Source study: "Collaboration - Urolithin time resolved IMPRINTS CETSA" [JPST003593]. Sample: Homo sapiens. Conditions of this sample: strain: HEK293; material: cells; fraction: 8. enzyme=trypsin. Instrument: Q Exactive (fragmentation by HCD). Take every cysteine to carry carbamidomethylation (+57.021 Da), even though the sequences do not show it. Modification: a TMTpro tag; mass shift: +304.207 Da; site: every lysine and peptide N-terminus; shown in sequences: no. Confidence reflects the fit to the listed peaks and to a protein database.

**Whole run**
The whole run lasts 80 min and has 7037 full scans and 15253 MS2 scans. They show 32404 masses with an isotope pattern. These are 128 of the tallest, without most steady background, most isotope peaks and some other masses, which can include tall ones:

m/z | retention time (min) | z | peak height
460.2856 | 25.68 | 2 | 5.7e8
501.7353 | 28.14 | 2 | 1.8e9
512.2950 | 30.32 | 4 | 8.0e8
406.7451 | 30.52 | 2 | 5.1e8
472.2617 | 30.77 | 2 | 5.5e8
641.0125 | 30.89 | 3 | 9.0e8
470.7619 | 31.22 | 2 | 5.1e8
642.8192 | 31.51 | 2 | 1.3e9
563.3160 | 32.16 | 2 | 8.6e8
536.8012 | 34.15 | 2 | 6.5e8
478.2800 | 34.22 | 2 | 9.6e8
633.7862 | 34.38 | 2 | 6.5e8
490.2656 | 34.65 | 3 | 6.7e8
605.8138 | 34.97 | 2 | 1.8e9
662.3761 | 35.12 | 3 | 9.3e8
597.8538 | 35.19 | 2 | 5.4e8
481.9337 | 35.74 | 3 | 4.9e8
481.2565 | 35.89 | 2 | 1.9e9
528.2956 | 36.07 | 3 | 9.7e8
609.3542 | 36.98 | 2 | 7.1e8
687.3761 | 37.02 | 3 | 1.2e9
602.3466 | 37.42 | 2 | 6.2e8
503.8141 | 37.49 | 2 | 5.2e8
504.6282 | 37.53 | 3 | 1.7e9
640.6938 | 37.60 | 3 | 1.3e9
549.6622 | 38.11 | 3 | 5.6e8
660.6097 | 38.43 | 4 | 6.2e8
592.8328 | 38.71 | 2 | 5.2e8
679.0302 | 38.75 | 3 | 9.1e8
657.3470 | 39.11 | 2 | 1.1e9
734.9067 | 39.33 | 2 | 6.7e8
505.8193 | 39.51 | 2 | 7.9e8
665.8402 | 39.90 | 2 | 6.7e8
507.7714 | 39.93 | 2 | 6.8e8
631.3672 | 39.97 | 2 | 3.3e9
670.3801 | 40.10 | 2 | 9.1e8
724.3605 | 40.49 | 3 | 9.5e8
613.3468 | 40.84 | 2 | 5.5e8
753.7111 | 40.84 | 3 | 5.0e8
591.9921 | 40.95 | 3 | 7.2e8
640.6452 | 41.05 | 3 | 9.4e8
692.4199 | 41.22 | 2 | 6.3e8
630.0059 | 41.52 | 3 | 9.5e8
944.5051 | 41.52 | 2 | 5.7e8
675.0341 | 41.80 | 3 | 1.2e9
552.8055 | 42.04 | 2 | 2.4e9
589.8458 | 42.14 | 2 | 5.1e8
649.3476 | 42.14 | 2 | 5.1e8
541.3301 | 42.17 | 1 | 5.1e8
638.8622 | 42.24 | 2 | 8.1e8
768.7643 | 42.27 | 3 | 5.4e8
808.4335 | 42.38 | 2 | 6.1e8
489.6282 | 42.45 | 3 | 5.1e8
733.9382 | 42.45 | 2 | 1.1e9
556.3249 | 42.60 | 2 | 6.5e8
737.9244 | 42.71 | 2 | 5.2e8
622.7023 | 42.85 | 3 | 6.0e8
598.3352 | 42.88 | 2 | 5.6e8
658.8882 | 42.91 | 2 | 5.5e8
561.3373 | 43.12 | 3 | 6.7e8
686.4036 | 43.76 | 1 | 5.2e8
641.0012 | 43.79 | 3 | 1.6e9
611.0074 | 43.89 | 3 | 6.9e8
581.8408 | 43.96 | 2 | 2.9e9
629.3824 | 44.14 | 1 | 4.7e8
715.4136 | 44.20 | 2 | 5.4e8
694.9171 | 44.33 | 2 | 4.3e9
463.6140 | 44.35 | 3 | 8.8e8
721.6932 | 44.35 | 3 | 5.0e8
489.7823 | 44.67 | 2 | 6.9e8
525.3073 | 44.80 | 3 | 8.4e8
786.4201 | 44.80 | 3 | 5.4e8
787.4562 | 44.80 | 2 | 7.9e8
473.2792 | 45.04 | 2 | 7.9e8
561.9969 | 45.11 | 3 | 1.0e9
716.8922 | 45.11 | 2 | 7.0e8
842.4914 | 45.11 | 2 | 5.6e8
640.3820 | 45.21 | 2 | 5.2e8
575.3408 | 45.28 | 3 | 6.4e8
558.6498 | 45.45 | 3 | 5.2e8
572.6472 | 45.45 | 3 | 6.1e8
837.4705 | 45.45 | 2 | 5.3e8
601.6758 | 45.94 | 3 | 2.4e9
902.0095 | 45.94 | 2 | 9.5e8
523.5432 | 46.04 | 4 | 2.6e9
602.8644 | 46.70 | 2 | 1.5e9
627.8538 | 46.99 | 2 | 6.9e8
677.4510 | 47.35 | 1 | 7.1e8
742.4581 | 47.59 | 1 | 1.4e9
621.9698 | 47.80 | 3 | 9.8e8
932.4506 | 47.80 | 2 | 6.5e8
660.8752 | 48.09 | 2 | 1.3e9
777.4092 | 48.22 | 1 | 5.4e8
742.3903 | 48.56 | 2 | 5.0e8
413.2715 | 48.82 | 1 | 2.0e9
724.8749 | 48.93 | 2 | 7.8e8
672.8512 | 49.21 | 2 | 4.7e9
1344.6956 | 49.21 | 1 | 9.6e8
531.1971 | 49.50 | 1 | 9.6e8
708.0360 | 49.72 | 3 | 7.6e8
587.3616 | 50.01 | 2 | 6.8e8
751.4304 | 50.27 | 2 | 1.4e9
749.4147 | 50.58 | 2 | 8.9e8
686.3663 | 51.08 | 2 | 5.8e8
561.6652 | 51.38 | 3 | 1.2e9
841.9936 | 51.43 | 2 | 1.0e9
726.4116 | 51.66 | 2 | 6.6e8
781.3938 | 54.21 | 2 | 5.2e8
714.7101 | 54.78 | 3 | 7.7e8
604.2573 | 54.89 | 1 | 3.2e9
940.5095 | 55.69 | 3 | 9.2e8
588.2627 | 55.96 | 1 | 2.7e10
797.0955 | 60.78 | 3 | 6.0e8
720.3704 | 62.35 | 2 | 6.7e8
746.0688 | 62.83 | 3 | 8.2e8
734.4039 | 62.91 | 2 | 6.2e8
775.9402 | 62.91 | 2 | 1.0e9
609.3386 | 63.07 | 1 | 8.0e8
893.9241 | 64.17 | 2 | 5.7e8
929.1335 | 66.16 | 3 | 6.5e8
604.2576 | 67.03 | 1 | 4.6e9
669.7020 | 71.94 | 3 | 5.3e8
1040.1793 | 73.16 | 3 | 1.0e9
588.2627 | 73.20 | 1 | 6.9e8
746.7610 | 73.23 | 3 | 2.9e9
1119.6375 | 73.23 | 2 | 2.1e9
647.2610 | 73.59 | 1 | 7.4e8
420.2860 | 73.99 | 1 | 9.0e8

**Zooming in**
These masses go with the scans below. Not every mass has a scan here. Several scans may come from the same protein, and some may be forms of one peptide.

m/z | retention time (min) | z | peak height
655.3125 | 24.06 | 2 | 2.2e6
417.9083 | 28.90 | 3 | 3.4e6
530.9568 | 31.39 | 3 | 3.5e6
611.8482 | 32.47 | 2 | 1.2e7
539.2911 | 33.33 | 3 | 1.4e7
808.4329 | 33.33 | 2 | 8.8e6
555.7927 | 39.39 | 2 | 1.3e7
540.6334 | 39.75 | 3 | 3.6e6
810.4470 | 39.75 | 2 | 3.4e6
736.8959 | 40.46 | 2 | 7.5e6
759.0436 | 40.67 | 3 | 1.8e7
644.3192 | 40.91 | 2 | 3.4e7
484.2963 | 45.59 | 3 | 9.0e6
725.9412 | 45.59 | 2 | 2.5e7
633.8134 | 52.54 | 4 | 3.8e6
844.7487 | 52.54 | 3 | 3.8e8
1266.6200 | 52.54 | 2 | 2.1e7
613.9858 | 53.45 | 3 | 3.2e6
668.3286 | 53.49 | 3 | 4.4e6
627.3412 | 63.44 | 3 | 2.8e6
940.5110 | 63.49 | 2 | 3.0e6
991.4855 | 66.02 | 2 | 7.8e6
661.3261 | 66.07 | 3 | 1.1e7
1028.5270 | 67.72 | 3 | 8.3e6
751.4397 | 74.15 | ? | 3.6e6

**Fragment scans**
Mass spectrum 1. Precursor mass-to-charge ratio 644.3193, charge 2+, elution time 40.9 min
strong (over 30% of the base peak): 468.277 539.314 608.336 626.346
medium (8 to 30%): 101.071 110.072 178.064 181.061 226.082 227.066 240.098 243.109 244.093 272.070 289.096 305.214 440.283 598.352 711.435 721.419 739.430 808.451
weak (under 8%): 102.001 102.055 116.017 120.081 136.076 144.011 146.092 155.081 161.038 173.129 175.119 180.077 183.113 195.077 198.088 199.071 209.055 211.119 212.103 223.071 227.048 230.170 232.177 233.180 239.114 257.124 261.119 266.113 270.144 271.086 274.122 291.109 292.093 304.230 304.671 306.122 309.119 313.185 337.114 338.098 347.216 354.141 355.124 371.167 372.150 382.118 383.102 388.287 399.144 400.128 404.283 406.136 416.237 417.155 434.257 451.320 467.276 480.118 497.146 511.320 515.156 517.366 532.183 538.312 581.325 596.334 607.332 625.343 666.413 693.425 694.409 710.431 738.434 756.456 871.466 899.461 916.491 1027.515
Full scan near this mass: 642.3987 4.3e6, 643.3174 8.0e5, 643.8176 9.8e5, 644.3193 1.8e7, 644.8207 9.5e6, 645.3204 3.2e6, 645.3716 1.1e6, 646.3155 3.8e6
Ions assigned:
261.119  y2
468.277  b1
539.314  b2
626.346  b3
739.430  b4
899.461  b5
1027.515  b6
243.109  y2-H2O
244.093  y2-NH3
371.167  y3-H2O
372.150  y3-NH3
532.183  y4-NH3
608.336  b3-H2O
721.419  b4-H2O
440.283  a1
511.320  a2
598.352  a3
711.435  a4
871.466  a5
257.124  int. QQ
274.122  int. IC
289.096  int. CQ
417.155  int. CQQ
101.071  immonium Q
136.076  immonium Y
305.214  cleaved tag
Top hit: YASICQQN 98%
From: Fructose-bisphosphate aldolase A (ALDOA, P04075) (or a close relative)

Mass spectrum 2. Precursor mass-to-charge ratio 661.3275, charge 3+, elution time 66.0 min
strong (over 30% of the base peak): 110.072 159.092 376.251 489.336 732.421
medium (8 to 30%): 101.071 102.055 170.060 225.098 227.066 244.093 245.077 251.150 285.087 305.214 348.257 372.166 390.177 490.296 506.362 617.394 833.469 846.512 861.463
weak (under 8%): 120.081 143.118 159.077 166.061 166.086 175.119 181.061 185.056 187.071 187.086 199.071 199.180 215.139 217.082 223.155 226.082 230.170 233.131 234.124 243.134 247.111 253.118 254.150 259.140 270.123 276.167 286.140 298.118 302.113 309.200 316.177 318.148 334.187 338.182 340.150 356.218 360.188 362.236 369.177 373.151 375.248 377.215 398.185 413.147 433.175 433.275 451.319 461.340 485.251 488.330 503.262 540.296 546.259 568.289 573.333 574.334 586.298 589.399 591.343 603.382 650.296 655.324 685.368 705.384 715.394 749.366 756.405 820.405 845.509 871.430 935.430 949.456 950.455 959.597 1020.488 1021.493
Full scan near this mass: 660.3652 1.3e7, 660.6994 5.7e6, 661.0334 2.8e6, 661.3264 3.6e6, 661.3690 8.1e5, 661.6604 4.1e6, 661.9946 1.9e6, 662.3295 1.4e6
Ions assigned:
166.086  y1
253.118  y2
390.177  y3
503.262  y4
650.296  y5
749.366  y6
820.405  y7
935.430  y8
376.251  b1
489.336  b2
617.394  b3
732.421  b4
861.463  b5
372.166  y3-H2O
485.251  y4-H2O
586.298  y5-CH4SO
685.368  y6-CH4SO
756.405  y7-CH4SO
871.430  y8-CH4SO
715.394  b4-NH3
348.257  a1
461.340  a2
589.399  a3
833.469  a5
655.324  parent-H2O^3+
159.077  int. DA-CO
187.071  int. DA
217.082  int. DE-CO
223.155  int. LH-CO
225.098  int. HS
227.066  int. DE-H2O
244.093  int. QD
245.077  int. DE
247.111  int. VM[Oxidation]
251.150  int. LH
286.140  int. DAV
302.113  int. WD
318.148  int. AVM[Oxidation]
338.182  int. LHS
373.151  int. WDA
398.185  int. M[Oxidation]LH
433.175  int. DAVM[Oxidation]
101.071  immonium Q
102.055  immonium E
110.072  immonium H
120.081  immonium F
159.092  immonium W
305.214  cleaved tag
Top hit: ALQDEWDAVM[Oxidation]LHSF 99%
From: Pre-mRNA-processing factor 19 (PRPF19, Q9UMS4)

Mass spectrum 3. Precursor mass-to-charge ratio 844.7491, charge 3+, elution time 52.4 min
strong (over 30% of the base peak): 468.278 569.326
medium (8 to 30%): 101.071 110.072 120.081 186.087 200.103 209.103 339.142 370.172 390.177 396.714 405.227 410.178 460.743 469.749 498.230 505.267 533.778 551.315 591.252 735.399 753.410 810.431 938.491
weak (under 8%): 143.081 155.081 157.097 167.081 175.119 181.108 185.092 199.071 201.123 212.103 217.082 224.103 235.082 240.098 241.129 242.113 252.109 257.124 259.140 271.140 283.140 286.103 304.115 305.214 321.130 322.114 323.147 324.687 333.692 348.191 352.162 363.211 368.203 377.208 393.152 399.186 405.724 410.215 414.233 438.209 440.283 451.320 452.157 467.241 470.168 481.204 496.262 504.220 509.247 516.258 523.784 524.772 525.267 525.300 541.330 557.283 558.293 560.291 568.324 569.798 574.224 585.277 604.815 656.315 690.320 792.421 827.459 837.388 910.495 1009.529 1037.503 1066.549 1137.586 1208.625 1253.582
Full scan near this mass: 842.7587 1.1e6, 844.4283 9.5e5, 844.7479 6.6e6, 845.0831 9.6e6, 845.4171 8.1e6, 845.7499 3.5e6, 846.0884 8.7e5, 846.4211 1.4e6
Ions assigned:
390.177  y3
504.220  y4
591.252  y5
690.320  y6
837.388  y7
1037.503  y9
1253.582  y11
468.278  b1
569.326  b2
753.410  b4
810.431  b5
938.491  b6
1009.529  b7
1066.549  b8
1137.586  b9
1208.625  b10
574.224  y5-NH3
551.315  b2-H2O
735.399  b4-H2O
792.421  b5-H2O
440.283  a1
541.330  a2
910.495  a6
143.081  int. AA
157.097  int. PS-CO
167.081  int. PS-H2O
181.108  int. HA-CO
185.092  int. PS
186.087  int. GQ
199.071  int. SE-H2O
200.103  int. QA
201.123  int. SL
209.103  int. HA
217.082  int. SE
224.103  int. PSG-H2O
242.113  int. PSG
252.109  int. NH
257.124  int. GQA
271.140  int. AGAA
286.103  int. SES-H2O
304.115  int. SES
321.130  int. SNH-H2O
323.147  int. NHA
339.142  int. SNH
348.191  int. SLF
370.172  int. PSGQ
410.178  int. SNHA
438.209  int. VSNH
498.230  int. PSGQAG
101.071  immonium Q
110.072  immonium H
120.081  immonium F
305.214  cleaved tag
Top hit: YTPSGQAGAAASESLFVSNHAY 99%
From: Fructose-bisphosphate aldolase A (ALDOA, P04075)

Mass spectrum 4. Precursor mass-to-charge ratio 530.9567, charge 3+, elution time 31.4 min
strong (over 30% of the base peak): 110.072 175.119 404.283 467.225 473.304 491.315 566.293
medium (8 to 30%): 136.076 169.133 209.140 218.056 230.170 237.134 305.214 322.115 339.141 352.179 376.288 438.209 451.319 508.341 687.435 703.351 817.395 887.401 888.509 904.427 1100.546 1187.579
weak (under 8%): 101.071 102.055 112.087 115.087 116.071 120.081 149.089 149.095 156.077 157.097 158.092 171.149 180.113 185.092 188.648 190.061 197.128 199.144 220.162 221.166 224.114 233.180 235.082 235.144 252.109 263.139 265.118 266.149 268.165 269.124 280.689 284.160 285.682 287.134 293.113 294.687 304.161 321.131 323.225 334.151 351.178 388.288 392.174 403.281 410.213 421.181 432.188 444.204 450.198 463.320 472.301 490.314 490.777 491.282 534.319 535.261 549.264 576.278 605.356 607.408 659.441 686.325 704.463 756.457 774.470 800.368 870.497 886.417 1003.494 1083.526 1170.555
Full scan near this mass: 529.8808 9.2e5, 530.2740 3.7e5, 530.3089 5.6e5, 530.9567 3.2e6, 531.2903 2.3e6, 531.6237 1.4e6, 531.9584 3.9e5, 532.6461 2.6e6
Ions assigned:
175.119  y1
304.161  y2
467.225  y3
566.293  y4
703.351  y5
352.179  y5^2+
817.395  y6
904.427  y7
1003.494  y8
1100.546  y9
1187.579  y10
404.283  b1
491.315  b2
687.435  b4
774.470  b5
888.509  b6
158.092  y1-NH3
287.134  y2-NH3
450.198  y3-NH3
549.264  y4-NH3
686.325  y5-NH3
800.368  y6-NH3
886.417  y7-H2O
887.401  y7-NH3
444.204  y7-NH3^2+
1083.526  y9-NH3
1170.555  y10-NH3
473.304  b2-H2O
756.457  b5-H2O
870.497  b6-H2O
376.288  a1
463.320  a2
659.441  a4
157.097  int. SP-CO
169.133  int. PV-CO
185.092  int. SP
197.128  int. PV
209.140  int. HV-CO
224.114  int. NH-CO
235.144  int. VY-CO
237.134  int. HV
252.109  int. NH
263.139  int. VY
265.118  int. YE-CO
266.149  int. SPV-H2O
284.160  int. SPV
293.113  int. YE
321.131  int. SNH-H2O
339.141  int. SNH
351.178  int. NHV
438.209  int. VSNH
535.261  int. PVSNH
102.055  immonium E
110.072  immonium H
112.087  immonium R-NH3
136.076  immonium Y
305.214  cleaved tag
Top hit: VSPVSNHVYER 99%
From: Pre-mRNA-processing factor 19 (PRPF19, Q9UMS4)

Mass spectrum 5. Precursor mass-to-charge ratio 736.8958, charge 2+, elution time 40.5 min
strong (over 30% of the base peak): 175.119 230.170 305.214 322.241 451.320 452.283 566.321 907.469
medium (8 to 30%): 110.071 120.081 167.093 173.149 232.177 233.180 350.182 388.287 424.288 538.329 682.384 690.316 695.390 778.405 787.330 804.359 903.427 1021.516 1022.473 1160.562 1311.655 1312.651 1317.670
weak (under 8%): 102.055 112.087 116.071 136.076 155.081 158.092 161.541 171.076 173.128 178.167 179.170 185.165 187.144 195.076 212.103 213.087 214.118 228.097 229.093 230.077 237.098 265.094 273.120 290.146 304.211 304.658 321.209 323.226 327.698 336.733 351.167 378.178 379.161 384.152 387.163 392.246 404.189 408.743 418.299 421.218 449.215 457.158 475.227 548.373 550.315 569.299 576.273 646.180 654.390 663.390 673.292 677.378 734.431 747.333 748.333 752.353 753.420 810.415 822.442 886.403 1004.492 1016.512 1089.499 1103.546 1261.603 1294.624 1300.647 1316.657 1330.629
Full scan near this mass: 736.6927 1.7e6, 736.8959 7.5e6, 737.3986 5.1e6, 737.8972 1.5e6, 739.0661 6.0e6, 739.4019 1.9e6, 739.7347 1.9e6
Ions assigned:
451.320  y1
695.390  y3
810.415  y4
907.469  y5
1021.516  y6
452.283  b1
566.321  b2
778.405  b4
1022.473  b6
677.378  y3-H2O
1004.492  y6-NH3
424.288  a1
538.329  a2
457.158  int. PDED
102.055  immonium E
120.081  immonium F
305.214  cleaved tag
Top hit: FNPDEDK 99%
From: Pre-mRNA-processing factor 17 (CDC40, O60508)

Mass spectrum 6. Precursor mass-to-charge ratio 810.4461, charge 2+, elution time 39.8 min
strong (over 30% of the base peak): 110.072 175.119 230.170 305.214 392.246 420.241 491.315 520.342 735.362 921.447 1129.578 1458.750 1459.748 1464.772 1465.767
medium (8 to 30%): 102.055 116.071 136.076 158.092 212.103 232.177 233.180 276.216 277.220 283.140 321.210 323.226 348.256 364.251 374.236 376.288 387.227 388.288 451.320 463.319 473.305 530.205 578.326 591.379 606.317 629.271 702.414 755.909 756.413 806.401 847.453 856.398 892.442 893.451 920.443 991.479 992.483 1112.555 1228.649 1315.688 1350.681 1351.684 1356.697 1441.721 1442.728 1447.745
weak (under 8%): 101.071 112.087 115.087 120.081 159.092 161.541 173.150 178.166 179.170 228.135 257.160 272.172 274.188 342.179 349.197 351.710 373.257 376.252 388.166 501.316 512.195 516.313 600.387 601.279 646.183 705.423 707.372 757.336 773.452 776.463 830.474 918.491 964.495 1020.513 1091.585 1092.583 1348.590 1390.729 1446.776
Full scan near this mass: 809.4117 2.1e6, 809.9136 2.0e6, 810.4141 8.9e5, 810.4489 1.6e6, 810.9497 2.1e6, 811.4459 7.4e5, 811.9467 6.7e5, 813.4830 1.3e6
Ions assigned:
175.119  y1
274.188  y2
373.257  y3
501.316  y4
600.387  y5
847.453  y7
918.491  y8
1129.578  y10
1228.649  y11
392.246  b1
491.315  b2
702.414  b4
773.452  b5
1020.513  b7
158.092  y1-NH3
257.160  y2-NH3
1112.555  y10-NH3
606.317  y11-NH3^2+
473.305  b2-H2O
756.413  b5-NH3
364.251  a1
463.319  a2
283.140  int. PNA
388.166  int. CVQ
530.205  int. PNASC
629.271  int. PNASCV
101.071  immonium Q
112.087  immonium R-NH3
305.214  cleaved tag
Top hit: SVPNASCVQVVR 99%
From: Pre-mRNA-processing factor 19 (PRPF19, Q9UMS4)

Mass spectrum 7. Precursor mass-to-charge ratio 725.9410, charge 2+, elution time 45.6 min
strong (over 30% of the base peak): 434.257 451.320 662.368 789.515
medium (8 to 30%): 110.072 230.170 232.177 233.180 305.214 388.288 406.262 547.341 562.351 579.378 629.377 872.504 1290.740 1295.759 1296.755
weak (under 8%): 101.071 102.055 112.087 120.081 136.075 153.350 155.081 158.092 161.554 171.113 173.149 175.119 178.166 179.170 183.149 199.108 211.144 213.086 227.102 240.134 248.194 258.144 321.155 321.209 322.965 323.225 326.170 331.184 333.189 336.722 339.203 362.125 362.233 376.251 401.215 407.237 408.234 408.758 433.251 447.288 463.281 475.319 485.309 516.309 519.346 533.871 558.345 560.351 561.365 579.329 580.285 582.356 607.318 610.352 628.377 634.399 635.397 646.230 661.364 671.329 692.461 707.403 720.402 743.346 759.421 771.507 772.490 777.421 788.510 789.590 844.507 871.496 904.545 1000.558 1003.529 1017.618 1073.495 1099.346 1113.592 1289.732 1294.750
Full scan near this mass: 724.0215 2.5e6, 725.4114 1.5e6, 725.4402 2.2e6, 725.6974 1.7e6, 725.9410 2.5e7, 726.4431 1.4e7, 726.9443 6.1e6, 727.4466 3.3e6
Ions assigned:
451.320  y1
579.378  y2
692.461  y3
789.515  y4
904.545  y5
1017.618  y6
434.257  b1
547.341  b2
662.368  b3
759.421  b4
872.504  b5
1000.558  b6
561.365  y2-H2O
562.351  y2-NH3
771.507  y4-H2O
772.490  y4-NH3
406.262  a1
519.346  a2
844.507  a5
183.149  int. PI-CO
211.144  int. PI
213.086  int. DP
326.170  int. LDP
339.203  int. PIQ
101.071  immonium Q
102.055  immonium E
305.214  cleaved tag
Top hit: ELDPIQK 99%
From: ATP synthase peripheral stalk subunit F6, mitochondrial (ATP5PF, P18859)

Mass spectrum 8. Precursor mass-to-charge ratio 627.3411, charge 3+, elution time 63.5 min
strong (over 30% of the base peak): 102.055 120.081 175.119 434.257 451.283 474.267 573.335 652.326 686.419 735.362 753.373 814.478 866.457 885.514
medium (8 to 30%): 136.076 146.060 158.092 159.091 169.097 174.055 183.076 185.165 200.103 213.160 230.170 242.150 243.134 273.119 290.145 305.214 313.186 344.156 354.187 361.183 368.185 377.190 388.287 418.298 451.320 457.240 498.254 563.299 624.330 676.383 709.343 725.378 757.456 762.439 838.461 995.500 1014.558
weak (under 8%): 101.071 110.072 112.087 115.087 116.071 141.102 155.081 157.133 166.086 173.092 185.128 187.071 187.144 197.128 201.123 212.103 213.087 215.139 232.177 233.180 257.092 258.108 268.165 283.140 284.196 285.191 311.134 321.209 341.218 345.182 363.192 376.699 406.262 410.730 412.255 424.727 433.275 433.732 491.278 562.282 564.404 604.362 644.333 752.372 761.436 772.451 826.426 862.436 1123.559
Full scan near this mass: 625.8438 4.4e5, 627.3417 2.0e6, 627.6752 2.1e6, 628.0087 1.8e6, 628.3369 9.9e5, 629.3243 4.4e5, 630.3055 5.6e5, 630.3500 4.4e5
Ions assigned:
175.119  y1
290.145  y2
361.183  y3
474.267  y4
573.335  y5
686.419  y6
757.456  y7
814.478  y8
885.514  y9
1014.558  y10
434.257  b1
652.326  b2
753.373  b3
866.457  b4
995.500  b5
1123.559  b7
158.092  y1-NH3
273.119  y2-NH3
344.156  y3-NH3
457.240  y4-NH3
735.362  b3-H2O
406.262  a1
624.330  a2
725.378  a3
838.461  a4
157.133  int. AL-CO
185.128  int. AL
185.165  int. LV-CO
187.071  int. AD
187.144  int. TL-CO
197.128  int. TL-H2O
200.103  int. AGA
213.160  int. LV
215.139  int. TL
242.150  int. GAL
243.134  int. LE
258.108  int. EAG
284.196  int. ALV
313.186  int. AGAL
341.218  int. GALV
102.055  immonium E
112.087  immonium R-NH3
159.091  immonium W
305.214  cleaved tag
Top hit: EW[Dioxidation]TLEAGALVLADR 90%
From: DNA replication licensing factor MCM2 (MCM2, P49736)

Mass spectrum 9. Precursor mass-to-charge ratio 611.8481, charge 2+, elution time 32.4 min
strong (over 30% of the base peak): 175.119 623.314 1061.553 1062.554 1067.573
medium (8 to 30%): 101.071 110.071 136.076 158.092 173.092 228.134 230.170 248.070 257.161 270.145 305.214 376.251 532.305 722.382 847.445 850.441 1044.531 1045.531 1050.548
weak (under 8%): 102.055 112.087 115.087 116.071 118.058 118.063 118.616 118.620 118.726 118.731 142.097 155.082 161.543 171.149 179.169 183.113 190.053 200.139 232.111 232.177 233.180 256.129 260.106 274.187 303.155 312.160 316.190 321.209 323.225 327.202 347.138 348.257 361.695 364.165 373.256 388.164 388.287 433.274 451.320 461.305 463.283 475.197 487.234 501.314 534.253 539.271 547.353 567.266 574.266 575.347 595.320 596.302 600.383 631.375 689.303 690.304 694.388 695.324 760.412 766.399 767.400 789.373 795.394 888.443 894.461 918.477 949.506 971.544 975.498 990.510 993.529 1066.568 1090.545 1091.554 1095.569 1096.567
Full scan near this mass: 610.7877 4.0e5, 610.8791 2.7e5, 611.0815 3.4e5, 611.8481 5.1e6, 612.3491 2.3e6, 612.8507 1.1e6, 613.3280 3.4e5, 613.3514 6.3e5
Relative to scan 6, this peptide measures about 397.20 Da lighter. Recurring here: that scan's y1, y2, y3, y4, y5 and y7. Moved by the same mass: scan 6's b5 to 376.251 (b1 here), b7 to 623.314 (b3 here).
Ions assigned:
175.119  y1
274.187  y2
373.256  y3
501.314  y4
600.383  y5
760.412  y6
847.445  y7
376.251  b1
463.283  b2
623.314  b3
722.382  b4
850.441  b5
949.506  b6
158.092  y1-NH3
257.161  y2-NH3
348.257  a1
595.320  a3
694.388  a4
327.202  int. VQV
347.138  int. SCV
388.164  int. CVQ
475.197  int. SCVQ
487.234  int. CVQV
101.071  immonium Q
112.087  immonium R-NH3
305.214  cleaved tag
Top hit: ASCVQVVR 99%
From: Pre-mRNA-processing factor 19 (PRPF19, Q9UMS4)

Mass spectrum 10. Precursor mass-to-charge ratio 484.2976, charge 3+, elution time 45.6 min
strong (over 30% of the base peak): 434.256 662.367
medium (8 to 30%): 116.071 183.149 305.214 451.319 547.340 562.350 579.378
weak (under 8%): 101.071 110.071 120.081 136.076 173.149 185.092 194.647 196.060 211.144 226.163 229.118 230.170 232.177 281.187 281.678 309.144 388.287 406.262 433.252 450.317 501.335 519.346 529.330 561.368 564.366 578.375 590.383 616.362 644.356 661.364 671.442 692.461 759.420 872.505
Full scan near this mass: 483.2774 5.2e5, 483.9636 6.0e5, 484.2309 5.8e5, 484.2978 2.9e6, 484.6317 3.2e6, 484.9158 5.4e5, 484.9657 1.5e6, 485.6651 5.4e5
Same neutral mass as scan 7, at another charge and at about the same time. Recurring here: scan 7's b1, b2, b3, b4, b5, y1, y2 and y3.
Ions assigned:
451.319  y1
226.163  y1^2+
579.378  y2
692.461  y3
434.256  b1
547.340  b2
662.367  b3
759.420  b4
872.505  b5
561.368  y2-H2O
562.350  y2-NH3
281.678  y2-NH3^2+
529.330  b2-H2O
644.356  b3-H2O
406.262  a1
519.346  a2
183.149  int. PI-CO
211.144  int. PI
229.118  int. LD
101.071  immonium Q
305.214  cleaved tag
Top hit: ELDPIQK 99%
From: ATP synthase peripheral stalk subunit F6, mitochondrial (ATP5PF, P18859)

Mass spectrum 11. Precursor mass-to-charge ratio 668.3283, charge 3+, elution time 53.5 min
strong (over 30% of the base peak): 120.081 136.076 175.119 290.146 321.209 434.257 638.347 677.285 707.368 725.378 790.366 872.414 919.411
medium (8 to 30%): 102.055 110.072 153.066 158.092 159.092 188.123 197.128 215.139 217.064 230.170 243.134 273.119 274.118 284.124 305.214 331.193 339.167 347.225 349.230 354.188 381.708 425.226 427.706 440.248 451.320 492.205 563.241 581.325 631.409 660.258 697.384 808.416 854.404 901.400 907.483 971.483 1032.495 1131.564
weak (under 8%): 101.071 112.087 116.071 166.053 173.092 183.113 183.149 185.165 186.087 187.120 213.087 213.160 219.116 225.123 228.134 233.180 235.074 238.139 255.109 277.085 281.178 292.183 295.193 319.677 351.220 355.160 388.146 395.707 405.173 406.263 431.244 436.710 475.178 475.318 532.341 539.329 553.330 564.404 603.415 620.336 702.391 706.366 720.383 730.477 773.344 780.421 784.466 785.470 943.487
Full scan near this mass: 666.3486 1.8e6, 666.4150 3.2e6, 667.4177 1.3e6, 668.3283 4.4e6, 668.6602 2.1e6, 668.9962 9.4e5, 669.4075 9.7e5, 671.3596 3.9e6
Ions assigned:
175.119  y1
290.146  y2
405.173  y3
492.205  y4
563.241  y5
677.285  y6
790.366  y7
919.411  y8
1032.495  y9
1131.564  y10
434.257  b1
581.325  b2
638.347  b3
725.378  b4
872.414  b5
971.483  b6
158.092  y1-NH3
273.119  y2-NH3
388.146  y3-NH3
475.178  y4-NH3
660.258  y6-NH3
773.344  y7-NH3
901.400  y8-H2O
620.336  b3-H2O
707.368  b4-H2O
808.416  b5-CH4SO
854.404  b5-H2O
907.483  b6-CH4SO
406.263  a1
553.330  a2
697.384  a4
943.487  a6
185.165  int. VL-CO
186.087  int. NA
213.160  int. VL
215.139  int. LE-CO
217.064  int. SM[Oxidation]-H2O
225.123  int. LE-H2O
228.134  int. LN
235.074  int. SM[Oxidation]
243.134  int. LE
102.055  immonium E
112.087  immonium R-NH3
120.081  immonium F
305.214  cleaved tag
Top hit: EFGSM[Oxidation]VLELNASDDR 99%
From: Replication factor C subunit 5 (RFC5, P40937)

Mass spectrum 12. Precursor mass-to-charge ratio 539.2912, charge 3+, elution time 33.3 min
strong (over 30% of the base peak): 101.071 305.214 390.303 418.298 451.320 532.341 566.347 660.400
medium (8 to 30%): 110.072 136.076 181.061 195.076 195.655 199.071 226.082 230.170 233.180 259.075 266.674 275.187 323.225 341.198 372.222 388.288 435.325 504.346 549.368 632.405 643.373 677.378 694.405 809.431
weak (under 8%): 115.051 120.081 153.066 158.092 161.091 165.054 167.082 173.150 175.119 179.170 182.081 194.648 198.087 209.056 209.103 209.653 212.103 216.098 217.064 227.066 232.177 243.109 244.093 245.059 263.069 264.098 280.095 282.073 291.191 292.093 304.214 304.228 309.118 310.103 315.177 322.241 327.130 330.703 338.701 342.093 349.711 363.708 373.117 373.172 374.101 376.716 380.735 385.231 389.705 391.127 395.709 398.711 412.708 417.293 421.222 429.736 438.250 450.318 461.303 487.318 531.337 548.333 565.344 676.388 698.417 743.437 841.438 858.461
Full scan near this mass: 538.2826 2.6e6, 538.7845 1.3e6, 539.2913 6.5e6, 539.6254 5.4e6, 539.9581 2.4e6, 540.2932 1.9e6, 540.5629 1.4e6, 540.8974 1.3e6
Ions assigned:
451.320  y1
566.347  y2
694.405  y3
809.431  y4
418.298  b1
532.341  b2
660.400  b3
548.333  y2-H2O
676.388  y3-H2O
677.378  y3-NH3
338.701  y3-H2O^2+
643.373  b3-NH3
743.437  b4-CH4SO
858.461  b5-CH4SO
390.303  a1
504.346  a2
632.405  a3
216.098  int. DQ-CO
243.109  int. NQ
244.093  int. DQ
263.069  int. M[Oxidation]D
391.127  int. QM[Oxidation]D
101.071  immonium Q
305.214  cleaved tag
Top hit: LNQM[Oxidation]DQDK 99%
From: DNA replication licensing factor MCM2 (MCM2, P49736)

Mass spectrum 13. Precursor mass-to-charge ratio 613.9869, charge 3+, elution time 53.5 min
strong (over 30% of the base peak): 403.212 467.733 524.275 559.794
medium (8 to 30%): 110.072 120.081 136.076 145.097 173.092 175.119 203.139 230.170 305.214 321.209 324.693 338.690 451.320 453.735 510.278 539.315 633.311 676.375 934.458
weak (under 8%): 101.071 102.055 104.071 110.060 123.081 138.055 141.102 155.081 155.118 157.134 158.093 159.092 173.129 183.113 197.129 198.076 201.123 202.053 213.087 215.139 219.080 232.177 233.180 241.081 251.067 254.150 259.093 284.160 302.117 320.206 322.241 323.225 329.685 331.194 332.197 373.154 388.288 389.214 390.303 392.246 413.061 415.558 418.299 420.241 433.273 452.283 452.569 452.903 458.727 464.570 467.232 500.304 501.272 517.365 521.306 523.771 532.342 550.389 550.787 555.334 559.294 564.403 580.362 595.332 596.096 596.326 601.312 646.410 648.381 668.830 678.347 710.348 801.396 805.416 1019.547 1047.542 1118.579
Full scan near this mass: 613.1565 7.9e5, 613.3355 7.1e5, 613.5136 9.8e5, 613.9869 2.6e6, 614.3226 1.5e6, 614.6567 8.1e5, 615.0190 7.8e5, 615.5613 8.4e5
Ions assigned:
203.139  y2
452.283  b1
539.315  b2
676.375  b3
338.690  b3^2+
805.416  b4
403.212  b4^2+
934.458  b5
467.733  b5^2+
1047.542  b6
524.275  b6^2+
1118.579  b7
559.794  b7^2+
633.311  b8^2+
668.830  b9^2+
521.306  b2-H2O
329.685  b3-H2O^2+
458.727  b5-H2O^2+
550.787  b7-H2O^2+
710.348  b10-H2O^2+
648.381  a3
1019.547  a6
145.097  int. AT-CO
155.081  int. AT-H2O
173.092  int. AT
173.129  int. TV-CO
183.113  int. TV-H2O
201.123  int. TV
219.080  int. AM[Oxidation]
241.081  int. EE-H2O
259.093  int. EE
102.055  immonium E
110.072  immonium H
120.081  immonium F
305.214  cleaved tag
Top hit: FSHEEIAM[Oxidation]ATVTAL 99%
From: Fructose-bisphosphate aldolase A (ALDOA, P04075)

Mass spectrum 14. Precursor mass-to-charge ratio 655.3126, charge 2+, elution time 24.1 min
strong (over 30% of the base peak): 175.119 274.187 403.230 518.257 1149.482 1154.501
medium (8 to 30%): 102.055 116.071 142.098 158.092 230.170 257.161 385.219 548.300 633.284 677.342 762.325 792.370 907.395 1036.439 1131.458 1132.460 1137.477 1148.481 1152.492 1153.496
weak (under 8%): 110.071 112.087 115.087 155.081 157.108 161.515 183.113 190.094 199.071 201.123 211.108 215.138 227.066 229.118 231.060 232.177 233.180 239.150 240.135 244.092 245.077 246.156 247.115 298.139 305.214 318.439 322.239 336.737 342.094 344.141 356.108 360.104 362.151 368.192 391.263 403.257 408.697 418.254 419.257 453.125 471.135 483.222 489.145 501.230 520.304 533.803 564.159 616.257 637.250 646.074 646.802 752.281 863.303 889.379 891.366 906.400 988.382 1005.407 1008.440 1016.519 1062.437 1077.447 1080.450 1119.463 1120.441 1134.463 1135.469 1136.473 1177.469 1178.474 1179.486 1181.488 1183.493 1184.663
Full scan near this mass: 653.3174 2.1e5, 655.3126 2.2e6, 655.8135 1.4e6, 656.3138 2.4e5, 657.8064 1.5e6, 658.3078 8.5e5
Ions assigned:
175.119  y1
518.257  y4
633.284  y5
762.325  y6
548.300  b2
677.342  b3
792.370  b4
157.108  y1-H2O
158.092  y1-NH3
501.230  y4-NH3
616.257  y5-NH3
520.304  a2
646.802  parent-NH3^2+
342.094  int. DED-H2O
360.104  int. DED
102.055  immonium E
112.087  immonium R-NH3
305.214  cleaved tag
Top hit: QDEDVEDR 30%
From: Partitioning defective 3 homolog (PARD3, Q8TEW0), if the peptide is right

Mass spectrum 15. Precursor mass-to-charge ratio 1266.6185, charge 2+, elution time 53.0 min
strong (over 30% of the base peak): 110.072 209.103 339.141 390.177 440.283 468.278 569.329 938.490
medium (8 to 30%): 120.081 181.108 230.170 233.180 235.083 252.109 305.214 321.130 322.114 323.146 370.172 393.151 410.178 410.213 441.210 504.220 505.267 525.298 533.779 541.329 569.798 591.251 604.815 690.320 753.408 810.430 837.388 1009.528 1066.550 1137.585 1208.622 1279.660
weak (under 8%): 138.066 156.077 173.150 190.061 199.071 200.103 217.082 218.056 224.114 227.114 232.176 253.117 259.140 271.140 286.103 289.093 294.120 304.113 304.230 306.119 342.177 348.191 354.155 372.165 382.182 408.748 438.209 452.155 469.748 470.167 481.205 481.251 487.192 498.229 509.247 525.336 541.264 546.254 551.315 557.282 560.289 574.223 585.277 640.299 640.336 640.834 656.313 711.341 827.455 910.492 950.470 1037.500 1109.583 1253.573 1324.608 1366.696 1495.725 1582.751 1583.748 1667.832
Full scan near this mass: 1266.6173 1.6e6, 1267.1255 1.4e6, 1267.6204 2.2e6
The same neutral mass as scan 3, in a different charge state. Recurring here: scan 3's b10, y3, y4, y5, y6, y7, y9 and y11.
Ions assigned:
253.117  y2
390.177  y3
504.220  y4
591.251  y5
690.320  y6
837.388  y7
950.470  y8
1037.500  y9
1253.573  y11
1324.608  y12
468.278  b1
569.329  b2
753.408  b4
810.430  b5
938.490  b6
1009.528  b7
1066.550  b8
1137.585  b9
1208.622  b10
1279.660  b11
1366.696  b12
1495.725  b13
1582.751  b14
372.165  y3-H2O
487.192  y4-NH3
574.223  y5-NH3
551.315  b2-H2O
440.283  a1
541.329  a2
910.492  a6
1109.583  a9
181.108  int. HA-CO
199.071  int. SE-H2O
200.103  int. QA
209.103  int. HA
217.082  int. SE
224.114  int. NH-CO
252.109  int. NH
271.140  int. AGAA
286.103  int. SES-H2O
304.113  int. SES
321.130  int. SNH-H2O
323.146  int. NHA
339.141  int. SNH
348.191  int. SLF
370.172  int. PSGQ
410.178  int. SNHA
438.209  int. VSNH
441.210  int. PSGQA
498.229  int. PSGQAG
110.072  immonium H
120.081  immonium F
305.214  cleaved tag
1583.748  b14 iso1
Top hit: YTPSGQAGAAASESLFVSNHAY 99%
From: Fructose-bisphosphate aldolase A (ALDOA, P04075)

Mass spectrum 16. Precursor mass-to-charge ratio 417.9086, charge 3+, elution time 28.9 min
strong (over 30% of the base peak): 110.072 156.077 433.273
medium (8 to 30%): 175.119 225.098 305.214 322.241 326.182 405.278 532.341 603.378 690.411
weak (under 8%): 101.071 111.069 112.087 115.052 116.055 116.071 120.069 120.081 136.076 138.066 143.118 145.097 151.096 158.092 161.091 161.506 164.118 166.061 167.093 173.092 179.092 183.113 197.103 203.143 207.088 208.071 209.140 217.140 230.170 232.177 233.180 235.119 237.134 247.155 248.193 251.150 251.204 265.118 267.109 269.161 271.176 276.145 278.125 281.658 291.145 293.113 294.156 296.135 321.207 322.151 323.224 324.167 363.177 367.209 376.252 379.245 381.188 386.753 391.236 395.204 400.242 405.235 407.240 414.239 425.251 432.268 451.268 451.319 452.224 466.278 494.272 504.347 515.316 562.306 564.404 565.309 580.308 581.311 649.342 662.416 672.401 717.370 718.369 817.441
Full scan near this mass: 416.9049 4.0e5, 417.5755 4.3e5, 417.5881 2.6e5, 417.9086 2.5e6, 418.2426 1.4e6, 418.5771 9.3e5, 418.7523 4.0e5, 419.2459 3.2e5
Ions assigned:
156.077  y1
269.161  y2
326.182  y3
425.251  y4
562.306  y5
281.658  y5^2+
649.342  y6
433.273  b1
532.341  b2
603.378  b3
690.411  b4
414.239  b5^2+
138.066  y1-H2O
251.150  y2-H2O
407.240  y4-H2O
515.316  b2-NH3
672.401  b4-H2O
405.235  b5-H2O^2+
405.278  a1
504.347  a2
662.416  a4
197.103  int. SH-CO
207.088  int. SH-H2O
209.140  int. HV-CO
225.098  int. SH
237.134  int. HV
278.125  int. ASH-H2O
294.156  int. HVG
296.135  int. ASH
324.167  int. SHV
381.188  int. SHVG
395.204  int. VASH
101.071  immonium Q
110.072  immonium H
305.214  cleaved tag
Top hit: QVASHVGLH 99%
From: Pre-mRNA-processing factor 19 (PRPF19, Q9UMS4)

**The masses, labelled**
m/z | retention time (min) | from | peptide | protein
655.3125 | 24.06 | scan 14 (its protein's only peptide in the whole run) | QDEDVEDR (only a guess) | PARD3, if the peptide is right (rests on one peptide)
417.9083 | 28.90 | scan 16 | QVASHVGLH | PRPF19
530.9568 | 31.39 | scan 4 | VSPVSNHVYER | PRPF19
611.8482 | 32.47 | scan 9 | ASCVQVVR | PRPF19
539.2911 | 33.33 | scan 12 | LNQM[Oxidation]DQDK | MCM2
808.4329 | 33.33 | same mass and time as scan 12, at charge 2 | LNQM[Oxidation]DQDK | MCM2
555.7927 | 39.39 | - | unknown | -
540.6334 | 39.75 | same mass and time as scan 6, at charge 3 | SVPNASCVQVVR | PRPF19
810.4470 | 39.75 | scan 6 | SVPNASCVQVVR | PRPF19
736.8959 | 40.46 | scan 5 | FNPDEDK | CDC40
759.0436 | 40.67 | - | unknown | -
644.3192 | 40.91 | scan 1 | YASICQQN | ALDOA (or a close relative)
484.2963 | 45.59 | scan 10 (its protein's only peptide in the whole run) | ELDPIQK | ATP5PF (rests on one peptide)
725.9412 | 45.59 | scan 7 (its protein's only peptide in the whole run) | ELDPIQK | ATP5PF (rests on one peptide)
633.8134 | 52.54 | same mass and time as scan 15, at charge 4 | YTPSGQAGAAASESLFVSNHAY | ALDOA
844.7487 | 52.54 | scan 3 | YTPSGQAGAAASESLFVSNHAY | ALDOA
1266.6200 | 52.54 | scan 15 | YTPSGQAGAAASESLFVSNHAY | ALDOA
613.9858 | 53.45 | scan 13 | FSHEEIAM[Oxidation]ATVTAL | ALDOA
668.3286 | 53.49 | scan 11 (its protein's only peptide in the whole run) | EFGSM[Oxidation]VLELNASDDR | RFC5 (rests on one peptide)
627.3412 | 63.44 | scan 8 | EW[Dioxidation]TLEAGALVLADR | MCM2
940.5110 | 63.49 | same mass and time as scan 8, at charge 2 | EW[Dioxidation]TLEAGALVLADR | MCM2
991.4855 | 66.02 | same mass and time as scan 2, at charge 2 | ALQDEWDAVM[Oxidation]LHSF | PRPF19
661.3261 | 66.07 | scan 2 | ALQDEWDAVM[Oxidation]LHSF | PRPF19
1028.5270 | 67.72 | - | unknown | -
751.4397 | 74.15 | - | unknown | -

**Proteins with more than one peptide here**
- Scans 1, 3, 13 and 15: 3 peptides of Fructose-bisphosphate aldolase A (ALDOA, P04075). These scans cover residues 174-181, 244-257 and 343-364 of its 364 residues. 1 of the peptides could also come from a close relative.
- Scans 2, 4, 6, 9 and 16: 5 peptides of Pre-mRNA-processing factor 19 (PRPF19, Q9UMS4). These scans cover residues 17-27, 77-90, 209-217 and 292-303 of its 504 residues.
- Scans 8 and 12: 2 peptides of DNA replication licensing factor MCM2 (MCM2, P49736). These scans cover residues 568-581 and 735-742 of its 904 residues.